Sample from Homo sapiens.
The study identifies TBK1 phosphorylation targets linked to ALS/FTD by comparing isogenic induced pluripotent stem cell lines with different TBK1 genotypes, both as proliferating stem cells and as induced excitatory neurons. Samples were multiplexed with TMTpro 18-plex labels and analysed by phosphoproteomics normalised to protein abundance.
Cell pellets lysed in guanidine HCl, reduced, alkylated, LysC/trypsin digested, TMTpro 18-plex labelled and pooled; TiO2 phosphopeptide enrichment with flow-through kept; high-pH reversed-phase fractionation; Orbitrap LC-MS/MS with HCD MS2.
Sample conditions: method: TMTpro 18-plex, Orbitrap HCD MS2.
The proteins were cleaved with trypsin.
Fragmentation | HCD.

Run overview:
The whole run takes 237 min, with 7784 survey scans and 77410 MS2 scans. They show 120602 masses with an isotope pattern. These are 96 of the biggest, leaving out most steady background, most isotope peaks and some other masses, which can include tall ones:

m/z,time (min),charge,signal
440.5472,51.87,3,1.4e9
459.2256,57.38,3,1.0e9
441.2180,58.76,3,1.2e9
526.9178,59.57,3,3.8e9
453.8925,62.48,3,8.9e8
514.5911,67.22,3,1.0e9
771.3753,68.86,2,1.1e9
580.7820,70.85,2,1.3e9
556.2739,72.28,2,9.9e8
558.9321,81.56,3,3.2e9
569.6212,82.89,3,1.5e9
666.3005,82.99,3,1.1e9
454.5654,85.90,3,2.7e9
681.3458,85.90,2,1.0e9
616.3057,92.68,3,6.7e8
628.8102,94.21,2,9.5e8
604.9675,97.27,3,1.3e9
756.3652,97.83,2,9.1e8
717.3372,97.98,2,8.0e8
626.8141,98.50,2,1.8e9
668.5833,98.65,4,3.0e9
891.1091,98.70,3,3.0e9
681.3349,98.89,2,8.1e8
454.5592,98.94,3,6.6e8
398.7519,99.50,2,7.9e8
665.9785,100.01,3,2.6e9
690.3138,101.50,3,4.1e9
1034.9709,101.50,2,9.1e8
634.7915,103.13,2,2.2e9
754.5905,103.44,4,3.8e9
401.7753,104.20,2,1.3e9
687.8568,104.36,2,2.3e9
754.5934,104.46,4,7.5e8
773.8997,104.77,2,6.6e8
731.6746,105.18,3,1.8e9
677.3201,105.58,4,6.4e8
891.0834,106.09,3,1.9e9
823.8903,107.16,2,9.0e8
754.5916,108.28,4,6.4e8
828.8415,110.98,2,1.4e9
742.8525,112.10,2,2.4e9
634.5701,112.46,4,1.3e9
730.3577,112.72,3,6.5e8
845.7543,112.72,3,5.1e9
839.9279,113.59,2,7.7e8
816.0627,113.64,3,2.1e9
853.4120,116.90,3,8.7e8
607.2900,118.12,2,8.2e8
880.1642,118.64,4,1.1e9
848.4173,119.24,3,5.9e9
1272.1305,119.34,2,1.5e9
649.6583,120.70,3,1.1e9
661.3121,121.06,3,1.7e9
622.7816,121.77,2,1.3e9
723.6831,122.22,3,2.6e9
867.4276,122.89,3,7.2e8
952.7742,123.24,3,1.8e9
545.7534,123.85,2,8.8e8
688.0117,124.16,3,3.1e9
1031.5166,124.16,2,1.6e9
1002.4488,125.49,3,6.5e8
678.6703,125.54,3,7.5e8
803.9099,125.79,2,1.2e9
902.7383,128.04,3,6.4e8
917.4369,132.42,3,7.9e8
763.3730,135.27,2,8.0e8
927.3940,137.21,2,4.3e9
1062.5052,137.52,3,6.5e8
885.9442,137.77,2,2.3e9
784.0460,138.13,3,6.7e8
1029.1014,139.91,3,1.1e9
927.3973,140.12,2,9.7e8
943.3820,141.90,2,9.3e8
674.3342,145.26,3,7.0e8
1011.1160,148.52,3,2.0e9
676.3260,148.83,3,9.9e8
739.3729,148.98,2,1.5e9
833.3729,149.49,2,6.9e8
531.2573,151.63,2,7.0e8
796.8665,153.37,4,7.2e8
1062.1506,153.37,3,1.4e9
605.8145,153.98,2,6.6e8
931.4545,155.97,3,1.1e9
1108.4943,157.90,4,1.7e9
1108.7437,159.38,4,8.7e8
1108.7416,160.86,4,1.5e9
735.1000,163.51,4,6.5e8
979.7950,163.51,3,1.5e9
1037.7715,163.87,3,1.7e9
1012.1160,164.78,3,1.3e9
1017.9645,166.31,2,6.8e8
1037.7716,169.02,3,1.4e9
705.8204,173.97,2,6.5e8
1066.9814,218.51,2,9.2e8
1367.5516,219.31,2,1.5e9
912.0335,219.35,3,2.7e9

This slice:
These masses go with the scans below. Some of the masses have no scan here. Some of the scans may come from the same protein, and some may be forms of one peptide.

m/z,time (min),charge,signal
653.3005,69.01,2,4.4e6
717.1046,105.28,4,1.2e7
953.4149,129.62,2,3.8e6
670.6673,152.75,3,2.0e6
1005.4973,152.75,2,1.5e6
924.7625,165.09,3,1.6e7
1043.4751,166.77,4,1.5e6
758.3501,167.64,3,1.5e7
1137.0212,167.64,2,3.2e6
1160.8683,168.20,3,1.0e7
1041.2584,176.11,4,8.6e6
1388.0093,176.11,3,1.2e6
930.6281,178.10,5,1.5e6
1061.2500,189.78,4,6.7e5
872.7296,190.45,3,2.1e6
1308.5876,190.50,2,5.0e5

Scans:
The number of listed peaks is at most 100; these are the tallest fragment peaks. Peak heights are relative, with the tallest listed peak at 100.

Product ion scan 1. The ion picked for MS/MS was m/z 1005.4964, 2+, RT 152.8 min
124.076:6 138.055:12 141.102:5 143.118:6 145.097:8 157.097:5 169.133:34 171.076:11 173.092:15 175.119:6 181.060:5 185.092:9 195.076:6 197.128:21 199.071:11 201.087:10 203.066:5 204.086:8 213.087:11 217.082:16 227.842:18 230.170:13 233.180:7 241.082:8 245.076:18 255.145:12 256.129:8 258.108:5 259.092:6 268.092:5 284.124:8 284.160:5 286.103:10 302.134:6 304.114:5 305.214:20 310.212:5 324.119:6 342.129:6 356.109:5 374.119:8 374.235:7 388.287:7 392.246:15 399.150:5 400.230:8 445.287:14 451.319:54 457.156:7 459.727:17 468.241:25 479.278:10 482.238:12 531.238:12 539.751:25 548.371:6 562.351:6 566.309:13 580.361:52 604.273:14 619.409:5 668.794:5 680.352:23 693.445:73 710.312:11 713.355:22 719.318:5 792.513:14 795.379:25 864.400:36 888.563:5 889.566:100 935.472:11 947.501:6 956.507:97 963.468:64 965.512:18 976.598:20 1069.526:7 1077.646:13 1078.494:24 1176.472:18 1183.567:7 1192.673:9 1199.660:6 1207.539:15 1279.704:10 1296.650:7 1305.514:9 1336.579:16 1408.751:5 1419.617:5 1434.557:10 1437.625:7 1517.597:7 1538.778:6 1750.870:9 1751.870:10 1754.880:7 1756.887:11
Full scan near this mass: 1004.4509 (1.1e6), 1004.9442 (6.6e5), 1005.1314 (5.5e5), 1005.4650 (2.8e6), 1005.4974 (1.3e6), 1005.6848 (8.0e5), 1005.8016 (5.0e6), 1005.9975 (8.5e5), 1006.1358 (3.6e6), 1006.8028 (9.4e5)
ID: [TMTpro]-S[Phospho]LELNGAVEPSEGAPR
Confidence in the match: 90%
Source protein: Striatin-4 (STRN4, Q9NRL3)
Explained peaks: p-H3PO4 2+ 956.51; y7 713.36; whole tag 305.21; y2-NH3 255.15; y4 400.23; y12 1183.57; y13 1296.65; b7 1069.53; b9-H3PO4 1199.66; y1 175.12; y15 1538.78

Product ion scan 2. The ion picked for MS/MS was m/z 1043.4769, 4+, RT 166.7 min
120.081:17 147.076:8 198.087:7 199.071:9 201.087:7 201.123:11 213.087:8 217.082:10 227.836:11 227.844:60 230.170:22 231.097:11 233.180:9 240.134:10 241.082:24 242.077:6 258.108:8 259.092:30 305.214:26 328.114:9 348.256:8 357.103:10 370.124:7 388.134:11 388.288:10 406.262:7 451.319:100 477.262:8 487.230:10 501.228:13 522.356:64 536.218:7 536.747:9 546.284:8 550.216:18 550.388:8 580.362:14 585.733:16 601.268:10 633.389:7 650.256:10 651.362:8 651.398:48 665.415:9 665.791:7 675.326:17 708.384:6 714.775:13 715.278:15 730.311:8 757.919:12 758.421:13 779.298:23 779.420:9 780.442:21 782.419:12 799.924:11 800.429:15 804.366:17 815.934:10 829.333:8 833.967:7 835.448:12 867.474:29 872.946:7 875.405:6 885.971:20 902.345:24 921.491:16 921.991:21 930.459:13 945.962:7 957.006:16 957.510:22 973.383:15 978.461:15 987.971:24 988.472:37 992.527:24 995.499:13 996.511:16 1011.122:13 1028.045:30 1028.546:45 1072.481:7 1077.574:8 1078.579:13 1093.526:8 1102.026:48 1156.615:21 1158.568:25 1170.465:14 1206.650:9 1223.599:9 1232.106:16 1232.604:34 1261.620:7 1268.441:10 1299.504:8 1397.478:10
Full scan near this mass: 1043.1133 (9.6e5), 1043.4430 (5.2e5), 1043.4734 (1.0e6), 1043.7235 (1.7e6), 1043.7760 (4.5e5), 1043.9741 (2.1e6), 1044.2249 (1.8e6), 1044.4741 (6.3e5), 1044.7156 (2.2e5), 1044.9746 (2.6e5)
ID: [TMTpro]-TTGSGATDSK[TMTpro]DDDDIDLFGS[Phospho]DDEEESEEAK[TMTpro]
Confidence in the match: 99%
Source protein: Elongation factor 1-beta (EEF1B2, P24534)
Explained peaks: y1 451.32; y2 522.36; y3 651.40; b16 2+ 1102.03; b14 2+ iso1 988.47; b18 2+ iso1 1232.60; y5 867.47; whole tag 305.21; b17 2+ 1158.57; b14 2+ 987.97; y4 780.44; imm. F 120.08; y6 996.51; b18 2+ 1232.11; b13 2+ 930.46; b8 995.50; b10 2+ iso1 758.42; b10 2+ 757.92; int(EEE) 388.13; b6 779.42; b18-NH3 2+ 1223.60; b4 651.36; b12 2+ 872.95; int(EEE-H2O) 370.12; b1 406.26; y3-H2O 633.39; b5 708.38

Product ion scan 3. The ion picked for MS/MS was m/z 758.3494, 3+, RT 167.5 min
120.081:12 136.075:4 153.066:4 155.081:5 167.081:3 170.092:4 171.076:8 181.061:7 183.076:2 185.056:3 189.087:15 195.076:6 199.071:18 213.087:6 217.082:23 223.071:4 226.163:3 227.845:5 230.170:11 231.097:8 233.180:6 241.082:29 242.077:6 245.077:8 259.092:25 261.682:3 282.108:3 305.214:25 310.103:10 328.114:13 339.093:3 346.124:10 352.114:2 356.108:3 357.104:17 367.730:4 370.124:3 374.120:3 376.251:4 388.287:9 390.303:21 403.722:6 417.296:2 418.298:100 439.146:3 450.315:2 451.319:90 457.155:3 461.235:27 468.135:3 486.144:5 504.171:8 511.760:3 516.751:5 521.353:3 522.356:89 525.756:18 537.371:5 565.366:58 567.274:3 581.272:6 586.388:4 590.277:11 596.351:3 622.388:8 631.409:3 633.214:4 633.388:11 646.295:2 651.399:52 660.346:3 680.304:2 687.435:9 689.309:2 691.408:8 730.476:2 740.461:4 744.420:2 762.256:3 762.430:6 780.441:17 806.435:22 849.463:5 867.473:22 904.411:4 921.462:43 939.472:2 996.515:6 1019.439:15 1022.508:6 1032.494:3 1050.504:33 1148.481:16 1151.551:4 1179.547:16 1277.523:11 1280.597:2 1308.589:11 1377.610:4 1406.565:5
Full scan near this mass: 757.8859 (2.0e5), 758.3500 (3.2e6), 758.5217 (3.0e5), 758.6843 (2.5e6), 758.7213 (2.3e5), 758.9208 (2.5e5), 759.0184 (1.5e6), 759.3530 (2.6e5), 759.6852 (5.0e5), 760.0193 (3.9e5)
Compared with scan 2, this peptide measures about 1897.85 Da lighter. The peaks in common include that scan's y1, y2, y3, y4, y5 and y6.
ID: [TMTpro]-LFGS[Phospho]DDEEESEEAK[TMTpro]
Confidence in the match: 99%
Source protein: Elongation factor 1-beta (EEF1B2, P24534)
Explained peaks: b1 418.30; y1 451.32; y2 522.36; b2 565.37; y3 651.40; b6-H3PO4 921.46; b7-H3PO4 1050.50; int(EE-H2O) 241.08; whole tag 305.21; int(EE) 259.09; int(ES) 217.08; y5 867.47; b5-H3PO4 806.44; a1 390.30; int(ES-H2O) 199.07; y4 780.44; b7 1148.48; b8-H3PO4 1179.55; int(ES-CO) 189.09; b6 1019.44; int(EES-H2O) 328.11; imm. F 120.08; y3-H2O 633.39; b8 1277.52; b9-H3PO4 1308.59; int(EES) 346.12; int(DE) 245.08; int(EE-CO) 231.10; b4-H3PO4 691.41; b3 622.39; y4-H2O 762.43; y6 996.52; b9 1406.57; a2 537.37; y5-H2O 849.46; b5 904.41; int(DEE-H2O) 356.11; y1 2+ 226.16; int(DEE) 374.12; y2 2+ 261.68

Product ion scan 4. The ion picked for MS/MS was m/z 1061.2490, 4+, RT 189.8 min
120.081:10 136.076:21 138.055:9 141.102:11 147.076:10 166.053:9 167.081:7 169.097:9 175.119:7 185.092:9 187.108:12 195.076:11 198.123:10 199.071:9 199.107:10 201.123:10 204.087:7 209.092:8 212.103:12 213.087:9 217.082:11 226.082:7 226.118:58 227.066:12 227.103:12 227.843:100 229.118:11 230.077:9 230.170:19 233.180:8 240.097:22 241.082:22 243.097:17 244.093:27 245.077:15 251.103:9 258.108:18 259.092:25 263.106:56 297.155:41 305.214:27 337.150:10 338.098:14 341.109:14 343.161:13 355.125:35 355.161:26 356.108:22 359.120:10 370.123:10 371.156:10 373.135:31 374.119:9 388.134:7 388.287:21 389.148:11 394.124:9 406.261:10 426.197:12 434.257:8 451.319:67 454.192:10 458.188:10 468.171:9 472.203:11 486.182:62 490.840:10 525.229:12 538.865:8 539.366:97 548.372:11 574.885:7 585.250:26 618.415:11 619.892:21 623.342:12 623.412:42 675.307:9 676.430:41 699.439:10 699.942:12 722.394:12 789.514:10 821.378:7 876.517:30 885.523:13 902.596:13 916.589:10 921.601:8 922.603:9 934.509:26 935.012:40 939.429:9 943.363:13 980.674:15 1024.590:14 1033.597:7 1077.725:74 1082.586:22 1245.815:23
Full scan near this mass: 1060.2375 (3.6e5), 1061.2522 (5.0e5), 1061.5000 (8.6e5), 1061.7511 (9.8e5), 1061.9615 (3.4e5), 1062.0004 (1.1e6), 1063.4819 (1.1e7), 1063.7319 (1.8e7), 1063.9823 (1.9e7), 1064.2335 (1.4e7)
ID: [Acetyl]-AEQDVENDLLDYDEEEEPQAPQES[Phospho]TPAPPK[TMTpro]K[TMTpro]
Confidence in the match: 60%
Also possible: [Acetyl]-AEQDVENDLLDYDEEEEPQAPQEST[Phospho]PAPPK[TMTpro]K[TMTpro] (30%)
Source protein: ATP-dependent RNA helicase DDX39A (DDX39A, O00148)
Explained peaks (best match): y4 2+ 539.37; y4 1077.73; y1 451.32; b4 486.18; y6 2+ 623.41; int(PQA) 297.16; y11 2+ iso1 935.01; int(EQD-H2O) 355.13; int(EQD) 373.14; whole tag 305.21; int(EPQ) 355.16; y11 2+ 934.51; b5 585.25; y6 1245.82; int(DEE-H2O) 356.11; y14 2+ 1082.59; imm. Y 136.08; b2 243.10; y3 980.67; int(END-H2O) 341.11; a3 343.16; b8 943.36; y11-H3PO4 2+ 885.52; int(EPQA) 426.20; y11 3+ 623.34; int(EQDV) 472.20; int(EPQ-H2O) 337.15; b3 371.16; int(EEE-H2O) 370.12; y3 2+ 490.84; int(END) 359.12; a4 458.19; int(DYD) 394.12; int(DEE) 374.12; b4-H2O 468.17; y5 2+ 574.89; y14-H3PO4 2+ 1033.60; int(EEE) 388.13

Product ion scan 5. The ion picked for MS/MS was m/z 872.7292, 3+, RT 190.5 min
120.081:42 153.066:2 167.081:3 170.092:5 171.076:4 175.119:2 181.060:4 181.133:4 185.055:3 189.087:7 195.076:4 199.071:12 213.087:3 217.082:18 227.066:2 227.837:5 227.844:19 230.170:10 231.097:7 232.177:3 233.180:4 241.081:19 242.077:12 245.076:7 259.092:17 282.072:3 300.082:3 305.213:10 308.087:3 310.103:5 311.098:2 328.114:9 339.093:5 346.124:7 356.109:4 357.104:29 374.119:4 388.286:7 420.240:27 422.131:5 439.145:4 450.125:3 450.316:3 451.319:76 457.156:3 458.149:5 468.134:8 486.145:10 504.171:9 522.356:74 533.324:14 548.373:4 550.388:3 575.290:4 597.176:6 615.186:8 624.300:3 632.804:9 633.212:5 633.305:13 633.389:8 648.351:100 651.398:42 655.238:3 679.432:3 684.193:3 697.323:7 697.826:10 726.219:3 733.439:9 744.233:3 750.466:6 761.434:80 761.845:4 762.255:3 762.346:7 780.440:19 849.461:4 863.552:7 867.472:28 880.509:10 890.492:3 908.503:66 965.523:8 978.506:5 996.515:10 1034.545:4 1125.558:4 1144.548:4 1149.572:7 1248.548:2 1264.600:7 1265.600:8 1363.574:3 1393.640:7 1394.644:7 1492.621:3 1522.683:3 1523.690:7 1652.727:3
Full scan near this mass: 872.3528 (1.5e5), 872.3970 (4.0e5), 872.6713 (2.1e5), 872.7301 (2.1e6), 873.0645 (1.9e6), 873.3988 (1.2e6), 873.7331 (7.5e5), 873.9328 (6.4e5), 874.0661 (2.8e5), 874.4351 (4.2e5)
Against scan 3, the neutral mass is about 343.14 Da heavier. Recurring here: that scan's y1, y2, y3, y4, y5 and y6. Shifted by that mass: scan 3's b1 to 761.43 (b4 here), b2 to 908.50 (b5 here), b3 to 965.52 (b6 here).
ID: [TMTpro]-DIDLFGS[Phospho]DDEEESEEAK[TMTpro]
Confidence in the match: 99%
Source protein: Elongation factor 1-beta (EEF1B2, P24534)
Explained peaks: b3 648.35; b4 761.43; y1 451.32; y2 522.36; b5 908.50; y3 651.40; imm. F 120.08; y5 867.47; b1 420.24; y4 780.44; int(EE-H2O) 241.08; int(ES) 217.08; int(EE) 259.09; b2 533.32; int(ES-H2O) 199.07; a5 880.51; y6 996.52; whole tag 305.21; int(EES-H2O) 328.11; a4 733.44; b6 965.52; y3-H2O 633.39; b9-H3PO4 iso1 1265.60; b10-H3PO4 iso1 1394.64; int(ES-CO) 189.09; b8-H3PO4 1149.57; int(EES) 346.12; b10-H3PO4 1393.64; int(EE-CO) 231.10; int(DE) 245.08; b9-H3PO4 1264.60; y6-H2O 978.51; b7-H3PO4 1034.55; y7 1125.56; y5-H2O 849.46; int(DEE) 374.12; int(DEE-H2O) 356.11; b5-H2O 890.49; b11-H3PO4 1522.68; int(DE-H2O) 227.07

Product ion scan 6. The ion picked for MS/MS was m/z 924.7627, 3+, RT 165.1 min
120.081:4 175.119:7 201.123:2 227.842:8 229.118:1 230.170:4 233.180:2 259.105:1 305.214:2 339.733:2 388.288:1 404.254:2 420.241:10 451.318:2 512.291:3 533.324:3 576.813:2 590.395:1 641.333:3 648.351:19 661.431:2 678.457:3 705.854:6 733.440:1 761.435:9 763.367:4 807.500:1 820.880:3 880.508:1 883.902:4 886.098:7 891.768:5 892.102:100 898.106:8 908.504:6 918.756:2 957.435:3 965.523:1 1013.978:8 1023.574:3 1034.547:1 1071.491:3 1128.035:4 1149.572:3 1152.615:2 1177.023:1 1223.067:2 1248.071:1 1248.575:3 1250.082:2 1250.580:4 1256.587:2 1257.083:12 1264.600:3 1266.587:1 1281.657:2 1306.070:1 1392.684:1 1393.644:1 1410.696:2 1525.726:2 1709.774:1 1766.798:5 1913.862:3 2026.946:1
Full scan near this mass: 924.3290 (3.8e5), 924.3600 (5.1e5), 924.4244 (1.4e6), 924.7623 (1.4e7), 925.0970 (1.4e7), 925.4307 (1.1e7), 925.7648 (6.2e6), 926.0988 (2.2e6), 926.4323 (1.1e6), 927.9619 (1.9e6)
Compared with scan 5, the neutral mass is about 156.10 Da heavier. Shared peaks include scan 5's b1, b2, b3, b4, b5 and b6. Shifted by that mass: scan 5's y2 to 678.46 (y3 here), y3 to 807.50 (y4 here), y5 to 1023.57 (y6 here), y6 to 1152.62 (y7 here), y7 to 1281.66 (y8 here).
ID: [TMTpro]-DIDLFGS[Phospho]DDEEESEEAK[TMTpro]R
Confidence in the match: 99%
Source protein: Elongation factor 1-beta (EEF1B2, P24534)
Explained peaks: p-H3PO4 3+ 892.10; b3 648.35; b1 420.24; b4 761.44; y15-H3PO4 2+ 1013.98; y1 175.12; y9 2+ 705.85; b5 908.50; y13-H3PO4 1766.80; y13-H3PO4 2+ 883.90; y17-H3PO4 2+ 1128.04; y10 2+ 763.37; imm. F 120.08; b9-H3PO4 1264.60; y6 1023.57; y16-H3PO4 2+ 1071.49; y14-H3PO4 2+ 957.44; y14-H3PO4 1913.86; y11 2+ 820.88; y3 678.46; y6 2+ 512.29; b8-H3PO4 1149.57; b2 533.32; y8 2+ 641.33; y7 2+ 576.81; y9 1410.70; int(ID-CO) 201.12; y4 2+ 404.25; p-H2O 3+ 918.76; whole tag 305.21; y3 2+ 339.73; y8 1281.66; y10 1525.73; y7 1152.62; y3-NH3 661.43; y12-H3PO4 1709.77; a5 880.51; b7-H3PO4 1034.55; a4 733.44; b6 965.52; y15-H3PO4 2026.95; y2-NH3 590.40; y17 2+ 1177.02; y4 807.50; int(ID) 229.12; y9-H2O 1392.68; b10-H3PO4 1393.64

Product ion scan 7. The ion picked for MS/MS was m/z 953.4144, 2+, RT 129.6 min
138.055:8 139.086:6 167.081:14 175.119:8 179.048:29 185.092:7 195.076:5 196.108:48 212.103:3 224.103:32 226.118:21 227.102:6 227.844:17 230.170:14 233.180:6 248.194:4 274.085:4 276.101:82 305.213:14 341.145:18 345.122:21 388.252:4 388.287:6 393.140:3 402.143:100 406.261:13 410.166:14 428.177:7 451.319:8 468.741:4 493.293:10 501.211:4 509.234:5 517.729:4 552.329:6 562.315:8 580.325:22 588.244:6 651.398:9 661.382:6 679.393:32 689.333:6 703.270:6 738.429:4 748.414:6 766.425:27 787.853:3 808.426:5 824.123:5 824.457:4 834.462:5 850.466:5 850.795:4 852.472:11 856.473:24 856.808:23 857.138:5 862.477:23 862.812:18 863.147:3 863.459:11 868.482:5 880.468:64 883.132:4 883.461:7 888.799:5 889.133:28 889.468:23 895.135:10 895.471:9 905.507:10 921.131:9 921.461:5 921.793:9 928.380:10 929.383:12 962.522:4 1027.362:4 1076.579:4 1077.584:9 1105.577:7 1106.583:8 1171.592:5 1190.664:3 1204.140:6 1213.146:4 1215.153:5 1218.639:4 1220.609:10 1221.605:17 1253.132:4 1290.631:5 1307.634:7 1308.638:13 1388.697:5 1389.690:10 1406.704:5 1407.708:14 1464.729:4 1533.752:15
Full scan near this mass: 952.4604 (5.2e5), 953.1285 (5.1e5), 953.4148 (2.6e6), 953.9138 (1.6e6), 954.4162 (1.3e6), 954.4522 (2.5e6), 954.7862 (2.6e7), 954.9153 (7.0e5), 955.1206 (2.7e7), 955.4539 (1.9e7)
ID: [TMTpro]-TSSVSNPQDSVGS[Phospho]PC[Carbamidomethyl]
Confidence in the match: 99%
Source protein: Paxillin (PXN, P49023)
Explained peaks: y4-H3PO4 402.14; y2 276.10; b6 880.47; b4 679.39; y1 179.05; b5 766.43; b3 580.33; int(PQ) 226.12; y3-H3PO4 345.12; int(PQD) 341.15; whole tag 305.21; b1 406.26; y9-H3PO4 iso1 929.38; a6 852.47; b9 1220.61; y9-H3PO4 928.38; b11-NH3 1389.69; b2 493.29; a8 1077.58; a4 651.40; b8 iso1 1106.58; b3-H2O 562.32; b8 1105.58; int(PQDS) 428.18; b10 1307.63; b4-H2O 661.38; y6-H3PO4 588.24; b5-H2O 748.41; y7-H3PO4 703.27; a3 552.33; b11 1406.70; b11-H2O 1388.70; a5 738.43; y5-H3PO4 501.21; int(NP) 212.10

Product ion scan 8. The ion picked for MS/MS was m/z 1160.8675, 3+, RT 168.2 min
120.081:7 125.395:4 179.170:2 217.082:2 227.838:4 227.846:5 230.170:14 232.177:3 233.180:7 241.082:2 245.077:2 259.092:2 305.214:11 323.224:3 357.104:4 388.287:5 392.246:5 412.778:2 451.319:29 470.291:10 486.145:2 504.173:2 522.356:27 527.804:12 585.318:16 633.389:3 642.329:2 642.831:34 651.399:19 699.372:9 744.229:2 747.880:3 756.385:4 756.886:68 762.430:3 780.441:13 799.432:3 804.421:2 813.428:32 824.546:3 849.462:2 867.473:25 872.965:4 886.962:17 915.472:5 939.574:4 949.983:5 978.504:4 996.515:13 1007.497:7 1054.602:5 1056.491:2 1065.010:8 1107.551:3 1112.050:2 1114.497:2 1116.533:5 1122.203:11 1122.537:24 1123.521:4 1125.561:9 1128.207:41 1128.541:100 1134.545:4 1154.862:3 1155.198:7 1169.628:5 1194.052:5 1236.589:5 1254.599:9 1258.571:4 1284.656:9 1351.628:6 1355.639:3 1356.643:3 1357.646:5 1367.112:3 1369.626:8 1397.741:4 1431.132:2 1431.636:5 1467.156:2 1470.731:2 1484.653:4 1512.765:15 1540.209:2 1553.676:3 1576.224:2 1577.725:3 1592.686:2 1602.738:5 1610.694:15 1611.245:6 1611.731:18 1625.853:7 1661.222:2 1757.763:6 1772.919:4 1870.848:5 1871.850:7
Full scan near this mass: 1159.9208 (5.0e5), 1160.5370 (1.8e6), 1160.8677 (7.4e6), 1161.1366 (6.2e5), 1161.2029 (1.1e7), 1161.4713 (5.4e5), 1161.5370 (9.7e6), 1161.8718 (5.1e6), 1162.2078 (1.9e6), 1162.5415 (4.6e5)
Relative to scan 2, this peptide measures about 690.30 Da lighter. Recurring here: scan 2's y1, y2, y3, y4, y5 and y6. Moved by the same mass, divided by the ion's charge: that scan's b10 2+ to 412.78 (b2 2+ here), b12 2+ to 527.80 (b4 2+ here), b13 2+ to 585.32 (b5 2+ here), b14 2+ to 642.83 (b6 2+ here), b16 2+ to 756.89 (b8 2+ here).
ID: [TMTpro]-SK[TMTpro]DDDDIDLFGS[Phospho]DDEEESEEAK[TMTpro]
Confidence in the match: 99%
Source protein: Elongation factor 1-beta (EEF1B2, P24534)
Explained peaks: p-H3PO4 3+ iso1 1128.54; b8 2+ 756.89; p-H3PO4 3+ 1128.21; b6 2+ 642.83; b9 2+ 813.43; y1 451.32; y2 522.36; y5 867.47; y3 651.40; b10 2+ 886.96; b5 2+ 585.32; b8 1512.77; y12-H3PO4 1610.69; y6 996.52; y4 780.44; b4 2+ 527.80; whole tag 305.21; b3 2+ 470.29; y8 1254.60; b6 1284.66; y7 1125.56; b7 2+ 699.37; y9 1369.63; b14-H3PO4 2+ 1065.01; y14-H3PO4 iso1 1871.85; b13-H3PO4 2+ 1007.50; imm. F 120.08; p-NH3 3+ 1155.20; b9 1625.85; y9-H2O 1351.63; y13-H3PO4 1757.76; b5 1169.63; y14-H3PO4 1870.85; b20-H3PO4 2+ iso1 1431.64; b12-H3PO4 2+ 949.98; y8-H2O 1236.59; b16-H3PO4 2+ 1194.05; b11 2+ 915.47; b4 1054.60; b1 392.25; b3 939.57; y10 1484.65; y6-H2O 978.50; b10 1772.92; b7 1397.74; b17-H3PO4 2+ 1258.57; y11-H3PO4 1553.68; y3-H2O 633.39; y4-H2O 762.43; b8-H2O 2+ 747.88; y7-H2O 1107.55; p-H2O 3+ 1154.86; b2 824.55; int(EE) 259.09; int(ES) 217.08; int(EE-H2O) 241.08; b13 2+ 1056.49; y5-H2O 849.46; int(DE) 245.08; b20-H3PO4 2+ 1431.13; b2 2+ 412.78; b9-H2O 2+ 804.42

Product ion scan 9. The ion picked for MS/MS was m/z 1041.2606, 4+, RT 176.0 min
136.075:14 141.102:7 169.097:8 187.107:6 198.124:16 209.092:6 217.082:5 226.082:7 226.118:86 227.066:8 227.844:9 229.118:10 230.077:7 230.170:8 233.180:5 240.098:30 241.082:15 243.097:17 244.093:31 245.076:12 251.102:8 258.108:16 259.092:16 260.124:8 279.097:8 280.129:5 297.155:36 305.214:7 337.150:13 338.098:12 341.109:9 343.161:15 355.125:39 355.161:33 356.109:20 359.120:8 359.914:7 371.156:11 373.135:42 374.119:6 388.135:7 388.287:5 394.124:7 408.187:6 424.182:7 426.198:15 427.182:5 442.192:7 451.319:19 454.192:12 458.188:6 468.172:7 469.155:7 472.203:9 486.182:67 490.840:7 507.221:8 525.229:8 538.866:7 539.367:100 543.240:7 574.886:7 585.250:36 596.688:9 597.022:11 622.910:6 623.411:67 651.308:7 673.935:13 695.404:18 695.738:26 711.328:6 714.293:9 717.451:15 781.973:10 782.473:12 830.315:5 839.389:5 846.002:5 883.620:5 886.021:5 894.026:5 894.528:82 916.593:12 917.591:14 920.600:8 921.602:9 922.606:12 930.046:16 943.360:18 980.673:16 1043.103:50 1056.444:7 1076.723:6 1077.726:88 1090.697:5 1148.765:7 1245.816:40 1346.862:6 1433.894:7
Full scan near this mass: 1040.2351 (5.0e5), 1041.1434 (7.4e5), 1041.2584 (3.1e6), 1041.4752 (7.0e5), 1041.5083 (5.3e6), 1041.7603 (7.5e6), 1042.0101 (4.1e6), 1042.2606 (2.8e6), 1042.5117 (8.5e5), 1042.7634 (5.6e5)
ID: [Acetyl]-AEQDVENDLLDYDEEEEPQAPQESTPAPPK[TMTpro]K[TMTpro]
Confidence in the match: 99%
Source protein: ATP-dependent RNA helicase DDX39A (DDX39A, O00148)
Explained peaks: y4 2+ 539.37; y4 1077.73; int(PQ) 226.12; y11 2+ 894.53; y6 2+ 623.41; b4 486.18; int(EQD) 373.14; y6 1245.82; int(EQD-H2O) 355.13; int(PQA) 297.16; b5 585.25; int(EPQ) 355.16; int(QD) 244.09; int(EQ-H2O) 240.10; y14 3+ iso1 695.74; int(DEE-H2O) 356.11; y1 451.32; b8 943.36; y14 3+ 695.40; b2 243.10; y3 980.67; int(EE) 259.09; y12 2+ 930.05; int(EQ) 258.11; int(PQ-CO) 198.12; int(EE-H2O) 241.08; y8 2+ 717.45; a3 343.16; int(EPQA) 426.20; imm. Y 136.08; int(EPQ-H2O) 337.15; y7 2+ 673.94; int(DE) 245.08; y9 2+ iso1 782.47; y11 3+ iso1 597.02; b3 371.16; int(VE) 229.12; y9 2+ 781.97; b6 714.29; y11 3+ 596.69; int(EQDV) 472.20; int(END-H2O) 341.11; int(DY-CO) 251.10; int(DE-H2O) 227.07; int(AP) 169.10; int(END) 359.12; int(DY) 279.10; b9 1056.44; b4-H2O 468.17; b4-NH3 469.16; whole tag 305.21; y5 1148.77; y5 2+ 574.89; int(PQES) 442.19; int(AP-CO) 141.10; int(ND) 230.08; y3 2+ 490.84; int(PQEST) 543.24; y4 3+ 359.91; int(EEE) 388.14; int(PQAPQE) 651.31; y8 1433.89; int(DYD) 394.12; int(DEE) 374.12; y7 1346.86; a4 458.19; y11-NH3 2+ 886.02; y10 2+ 846.00; int(ES) 217.08; y2 883.62

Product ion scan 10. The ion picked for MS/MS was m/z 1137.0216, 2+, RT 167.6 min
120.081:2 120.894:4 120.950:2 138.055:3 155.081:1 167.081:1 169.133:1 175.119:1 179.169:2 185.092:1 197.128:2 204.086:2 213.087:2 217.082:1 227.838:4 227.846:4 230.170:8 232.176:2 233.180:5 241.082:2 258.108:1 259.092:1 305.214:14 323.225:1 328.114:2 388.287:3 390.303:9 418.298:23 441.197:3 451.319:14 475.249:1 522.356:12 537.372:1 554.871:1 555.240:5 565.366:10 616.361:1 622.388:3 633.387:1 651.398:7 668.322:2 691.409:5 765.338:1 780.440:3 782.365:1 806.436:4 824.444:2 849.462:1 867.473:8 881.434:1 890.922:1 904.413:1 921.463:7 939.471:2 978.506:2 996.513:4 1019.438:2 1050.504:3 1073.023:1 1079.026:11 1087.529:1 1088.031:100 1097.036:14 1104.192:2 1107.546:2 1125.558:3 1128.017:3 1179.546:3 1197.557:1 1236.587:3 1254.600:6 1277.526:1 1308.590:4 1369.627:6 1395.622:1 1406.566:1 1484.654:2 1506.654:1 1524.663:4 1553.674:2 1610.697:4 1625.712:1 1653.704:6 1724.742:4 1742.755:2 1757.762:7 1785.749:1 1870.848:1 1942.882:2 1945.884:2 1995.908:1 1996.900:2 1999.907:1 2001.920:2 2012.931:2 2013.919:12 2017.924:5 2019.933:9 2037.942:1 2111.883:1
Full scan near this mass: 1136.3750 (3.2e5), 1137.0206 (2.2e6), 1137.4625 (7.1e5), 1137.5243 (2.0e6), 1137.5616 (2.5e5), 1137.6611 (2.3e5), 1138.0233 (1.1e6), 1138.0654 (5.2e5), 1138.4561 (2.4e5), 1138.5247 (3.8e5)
The same neutral mass as scan 3, at another charge and at about the same time. Recurring here: scan 3's b8, b9, y1, y2, y3, y4, y5 and y6.
ID: [TMTpro]-LFGS[Phospho]DDEEESEEAK[TMTpro]
Confidence in the match: 99%
Source protein: Elongation factor 1-beta (EEF1B2, P24534)
Explained peaks: p-H3PO4 2+ 1088.03; b1 418.30; y1 451.32; whole tag 305.21; y2 522.36; b2 565.37; a1 390.30; y5 867.47; y13-H3PO4 1757.76; b6-H3PO4 921.46; y3 651.40; y9 1369.63; y8 1254.60; b12-H3PO4 1653.70; b4-H3PO4 691.41; y12-H3PO4 1610.70; b13-H3PO4 1724.74; b9-H3PO4 1308.59; b5-H3PO4 806.44; y6 996.51; b11-H3PO4 1524.66; y7 1125.56; b7-H3PO4 1050.50; b3 622.39; b8-H3PO4 1179.55; p-H2O 2+ 1128.02; y4 780.44; y8-H2O 1236.59; y10 1484.65; b6 1019.44; int(EE-H2O) 241.08; imm. F 120.08; y7-H2O 1107.55; y6-H2O 978.51; y11-H3PO4 1553.67; int(EE) 259.09; b10-H3PO4 1395.62; int(ES) 217.08; b9 1406.57; b8 1277.53; a2 537.37; y3-H2O 633.39; y5-H2O 849.46; b5 904.41

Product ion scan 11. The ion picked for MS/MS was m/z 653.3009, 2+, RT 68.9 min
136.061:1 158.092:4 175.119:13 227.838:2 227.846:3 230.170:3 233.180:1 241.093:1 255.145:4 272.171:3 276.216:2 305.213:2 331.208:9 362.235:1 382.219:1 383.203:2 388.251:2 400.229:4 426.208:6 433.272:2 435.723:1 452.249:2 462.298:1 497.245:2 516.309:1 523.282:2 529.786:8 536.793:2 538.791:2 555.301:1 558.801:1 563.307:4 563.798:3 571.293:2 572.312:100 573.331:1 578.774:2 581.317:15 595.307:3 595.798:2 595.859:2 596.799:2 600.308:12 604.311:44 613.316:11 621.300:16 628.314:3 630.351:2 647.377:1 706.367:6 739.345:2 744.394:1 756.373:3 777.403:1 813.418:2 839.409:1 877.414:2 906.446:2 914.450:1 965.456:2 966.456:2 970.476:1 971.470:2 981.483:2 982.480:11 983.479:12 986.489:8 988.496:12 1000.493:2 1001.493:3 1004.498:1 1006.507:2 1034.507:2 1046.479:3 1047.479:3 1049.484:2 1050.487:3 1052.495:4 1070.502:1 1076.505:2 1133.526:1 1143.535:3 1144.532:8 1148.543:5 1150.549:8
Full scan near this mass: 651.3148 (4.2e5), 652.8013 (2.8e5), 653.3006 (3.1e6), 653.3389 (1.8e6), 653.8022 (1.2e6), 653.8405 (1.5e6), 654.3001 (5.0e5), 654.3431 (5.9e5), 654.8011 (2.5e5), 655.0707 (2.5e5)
ID: [TMTpro]-M[Oxidation]QGGNS[Phospho]GVR
Confidence in the match: 99%
Source protein: Eukaryotic translation initiation factor 2-alpha kinase 1 (EIF2AK1, Q9BQI3)
Explained peaks: p-H3PO4 2+ 604.31; p-CH4SO 2+ 621.30; y1 175.12; y3 331.21; y4-H3PO4 400.23; y1-NH3 158.09; y7-H3PO4 628.31; y8-H3PO4 756.37; whole tag 305.21; b1 452.25; b6-H3PO4 877.41; y6-H3PO4 571.29; b4-CH4SO 630.35; b5-CH4SO 744.39; b3-CH4SO 573.33; b2-CH4SO 516.31; y4-NH3 2+ 241.09
Probably co-isolated: [TMTpro]-GATGDAEQPR, 2+, precursor 653.34. Ions: y2 272.17; b2 433.27; y5 600.31; b5 706.37; b6 777.40; b7 906.45; b8 1034.51

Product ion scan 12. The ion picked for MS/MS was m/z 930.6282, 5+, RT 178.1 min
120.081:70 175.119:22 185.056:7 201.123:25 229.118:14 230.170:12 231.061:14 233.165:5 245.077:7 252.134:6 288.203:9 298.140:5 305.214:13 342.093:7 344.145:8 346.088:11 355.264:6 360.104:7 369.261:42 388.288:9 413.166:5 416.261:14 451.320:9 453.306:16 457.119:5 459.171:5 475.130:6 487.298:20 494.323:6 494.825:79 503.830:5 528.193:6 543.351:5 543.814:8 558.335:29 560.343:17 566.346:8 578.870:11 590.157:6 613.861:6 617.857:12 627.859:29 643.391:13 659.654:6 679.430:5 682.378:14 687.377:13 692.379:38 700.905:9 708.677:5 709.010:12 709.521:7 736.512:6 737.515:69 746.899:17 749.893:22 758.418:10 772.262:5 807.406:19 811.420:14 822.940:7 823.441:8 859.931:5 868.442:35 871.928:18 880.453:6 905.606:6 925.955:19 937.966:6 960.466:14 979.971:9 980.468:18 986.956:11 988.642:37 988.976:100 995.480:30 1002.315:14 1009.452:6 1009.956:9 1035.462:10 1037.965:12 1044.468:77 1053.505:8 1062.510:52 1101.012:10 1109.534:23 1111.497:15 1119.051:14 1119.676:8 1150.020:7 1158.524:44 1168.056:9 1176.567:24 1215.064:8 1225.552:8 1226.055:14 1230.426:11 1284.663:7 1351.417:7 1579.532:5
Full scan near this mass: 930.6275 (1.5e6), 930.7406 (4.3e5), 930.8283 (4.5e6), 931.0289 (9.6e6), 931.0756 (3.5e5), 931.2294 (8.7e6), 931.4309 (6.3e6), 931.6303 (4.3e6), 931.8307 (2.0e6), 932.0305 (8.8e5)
ID: no peptide assigned

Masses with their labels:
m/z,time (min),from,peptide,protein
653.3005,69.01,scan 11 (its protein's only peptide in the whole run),[TMTpro]-M[Oxidation]QGGNS[Phospho]GVR,EIF2AK1 (rests on one peptide)
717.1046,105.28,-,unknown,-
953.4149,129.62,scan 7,[TMTpro]-TSSVSNPQDSVGS[Phospho]PC[Carbamidomethyl],PXN
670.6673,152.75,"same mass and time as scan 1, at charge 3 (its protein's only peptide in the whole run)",[TMTpro]-S[Phospho]LELNGAVEPSEGAPR,STRN4 (rests on one peptide)
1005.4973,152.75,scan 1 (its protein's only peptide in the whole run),[TMTpro]-S[Phospho]LELNGAVEPSEGAPR,STRN4 (rests on one peptide)
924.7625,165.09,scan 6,[TMTpro]-DIDLFGS[Phospho]DDEEESEEAK[TMTpro]R,EEF1B2
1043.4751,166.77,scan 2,[TMTpro]-TTGSGATDSK[TMTpro]DDDDIDLFGS[Phospho]DDEEESEEAK[TMTpro],EEF1B2
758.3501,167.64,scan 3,[TMTpro]-LFGS[Phospho]DDEEESEEAK[TMTpro],EEF1B2
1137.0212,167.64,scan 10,[TMTpro]-LFGS[Phospho]DDEEESEEAK[TMTpro],EEF1B2
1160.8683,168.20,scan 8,[TMTpro]-SK[TMTpro]DDDDIDLFGS[Phospho]DDEEESEEAK[TMTpro],EEF1B2
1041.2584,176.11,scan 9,[Acetyl]-AEQDVENDLLDYDEEEEPQAPQESTPAPPK[TMTpro]K[TMTpro],DDX39A
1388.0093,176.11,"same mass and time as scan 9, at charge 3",[Acetyl]-AEQDVENDLLDYDEEEEPQAPQESTPAPPK[TMTpro]K[TMTpro],DDX39A
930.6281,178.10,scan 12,unknown,-
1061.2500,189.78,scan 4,[Acetyl]-AEQDVENDLLDYDEEEEPQAPQES[Phospho]TPAPPK[TMTpro]K[TMTpro] (site uncertain),DDX39A
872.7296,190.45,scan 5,[TMTpro]-DIDLFGS[Phospho]DDEEESEEAK[TMTpro],EEF1B2
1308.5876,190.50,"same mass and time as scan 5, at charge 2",[TMTpro]-DIDLFGS[Phospho]DDEEESEEAK[TMTpro],EEF1B2

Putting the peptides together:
- Scans 2, 3, 5, 6, 8 and 10: 5 peptides of Elongation factor 1-beta (EEF1B2, P24534). These scans cover residues 87-117 of its 225 residues.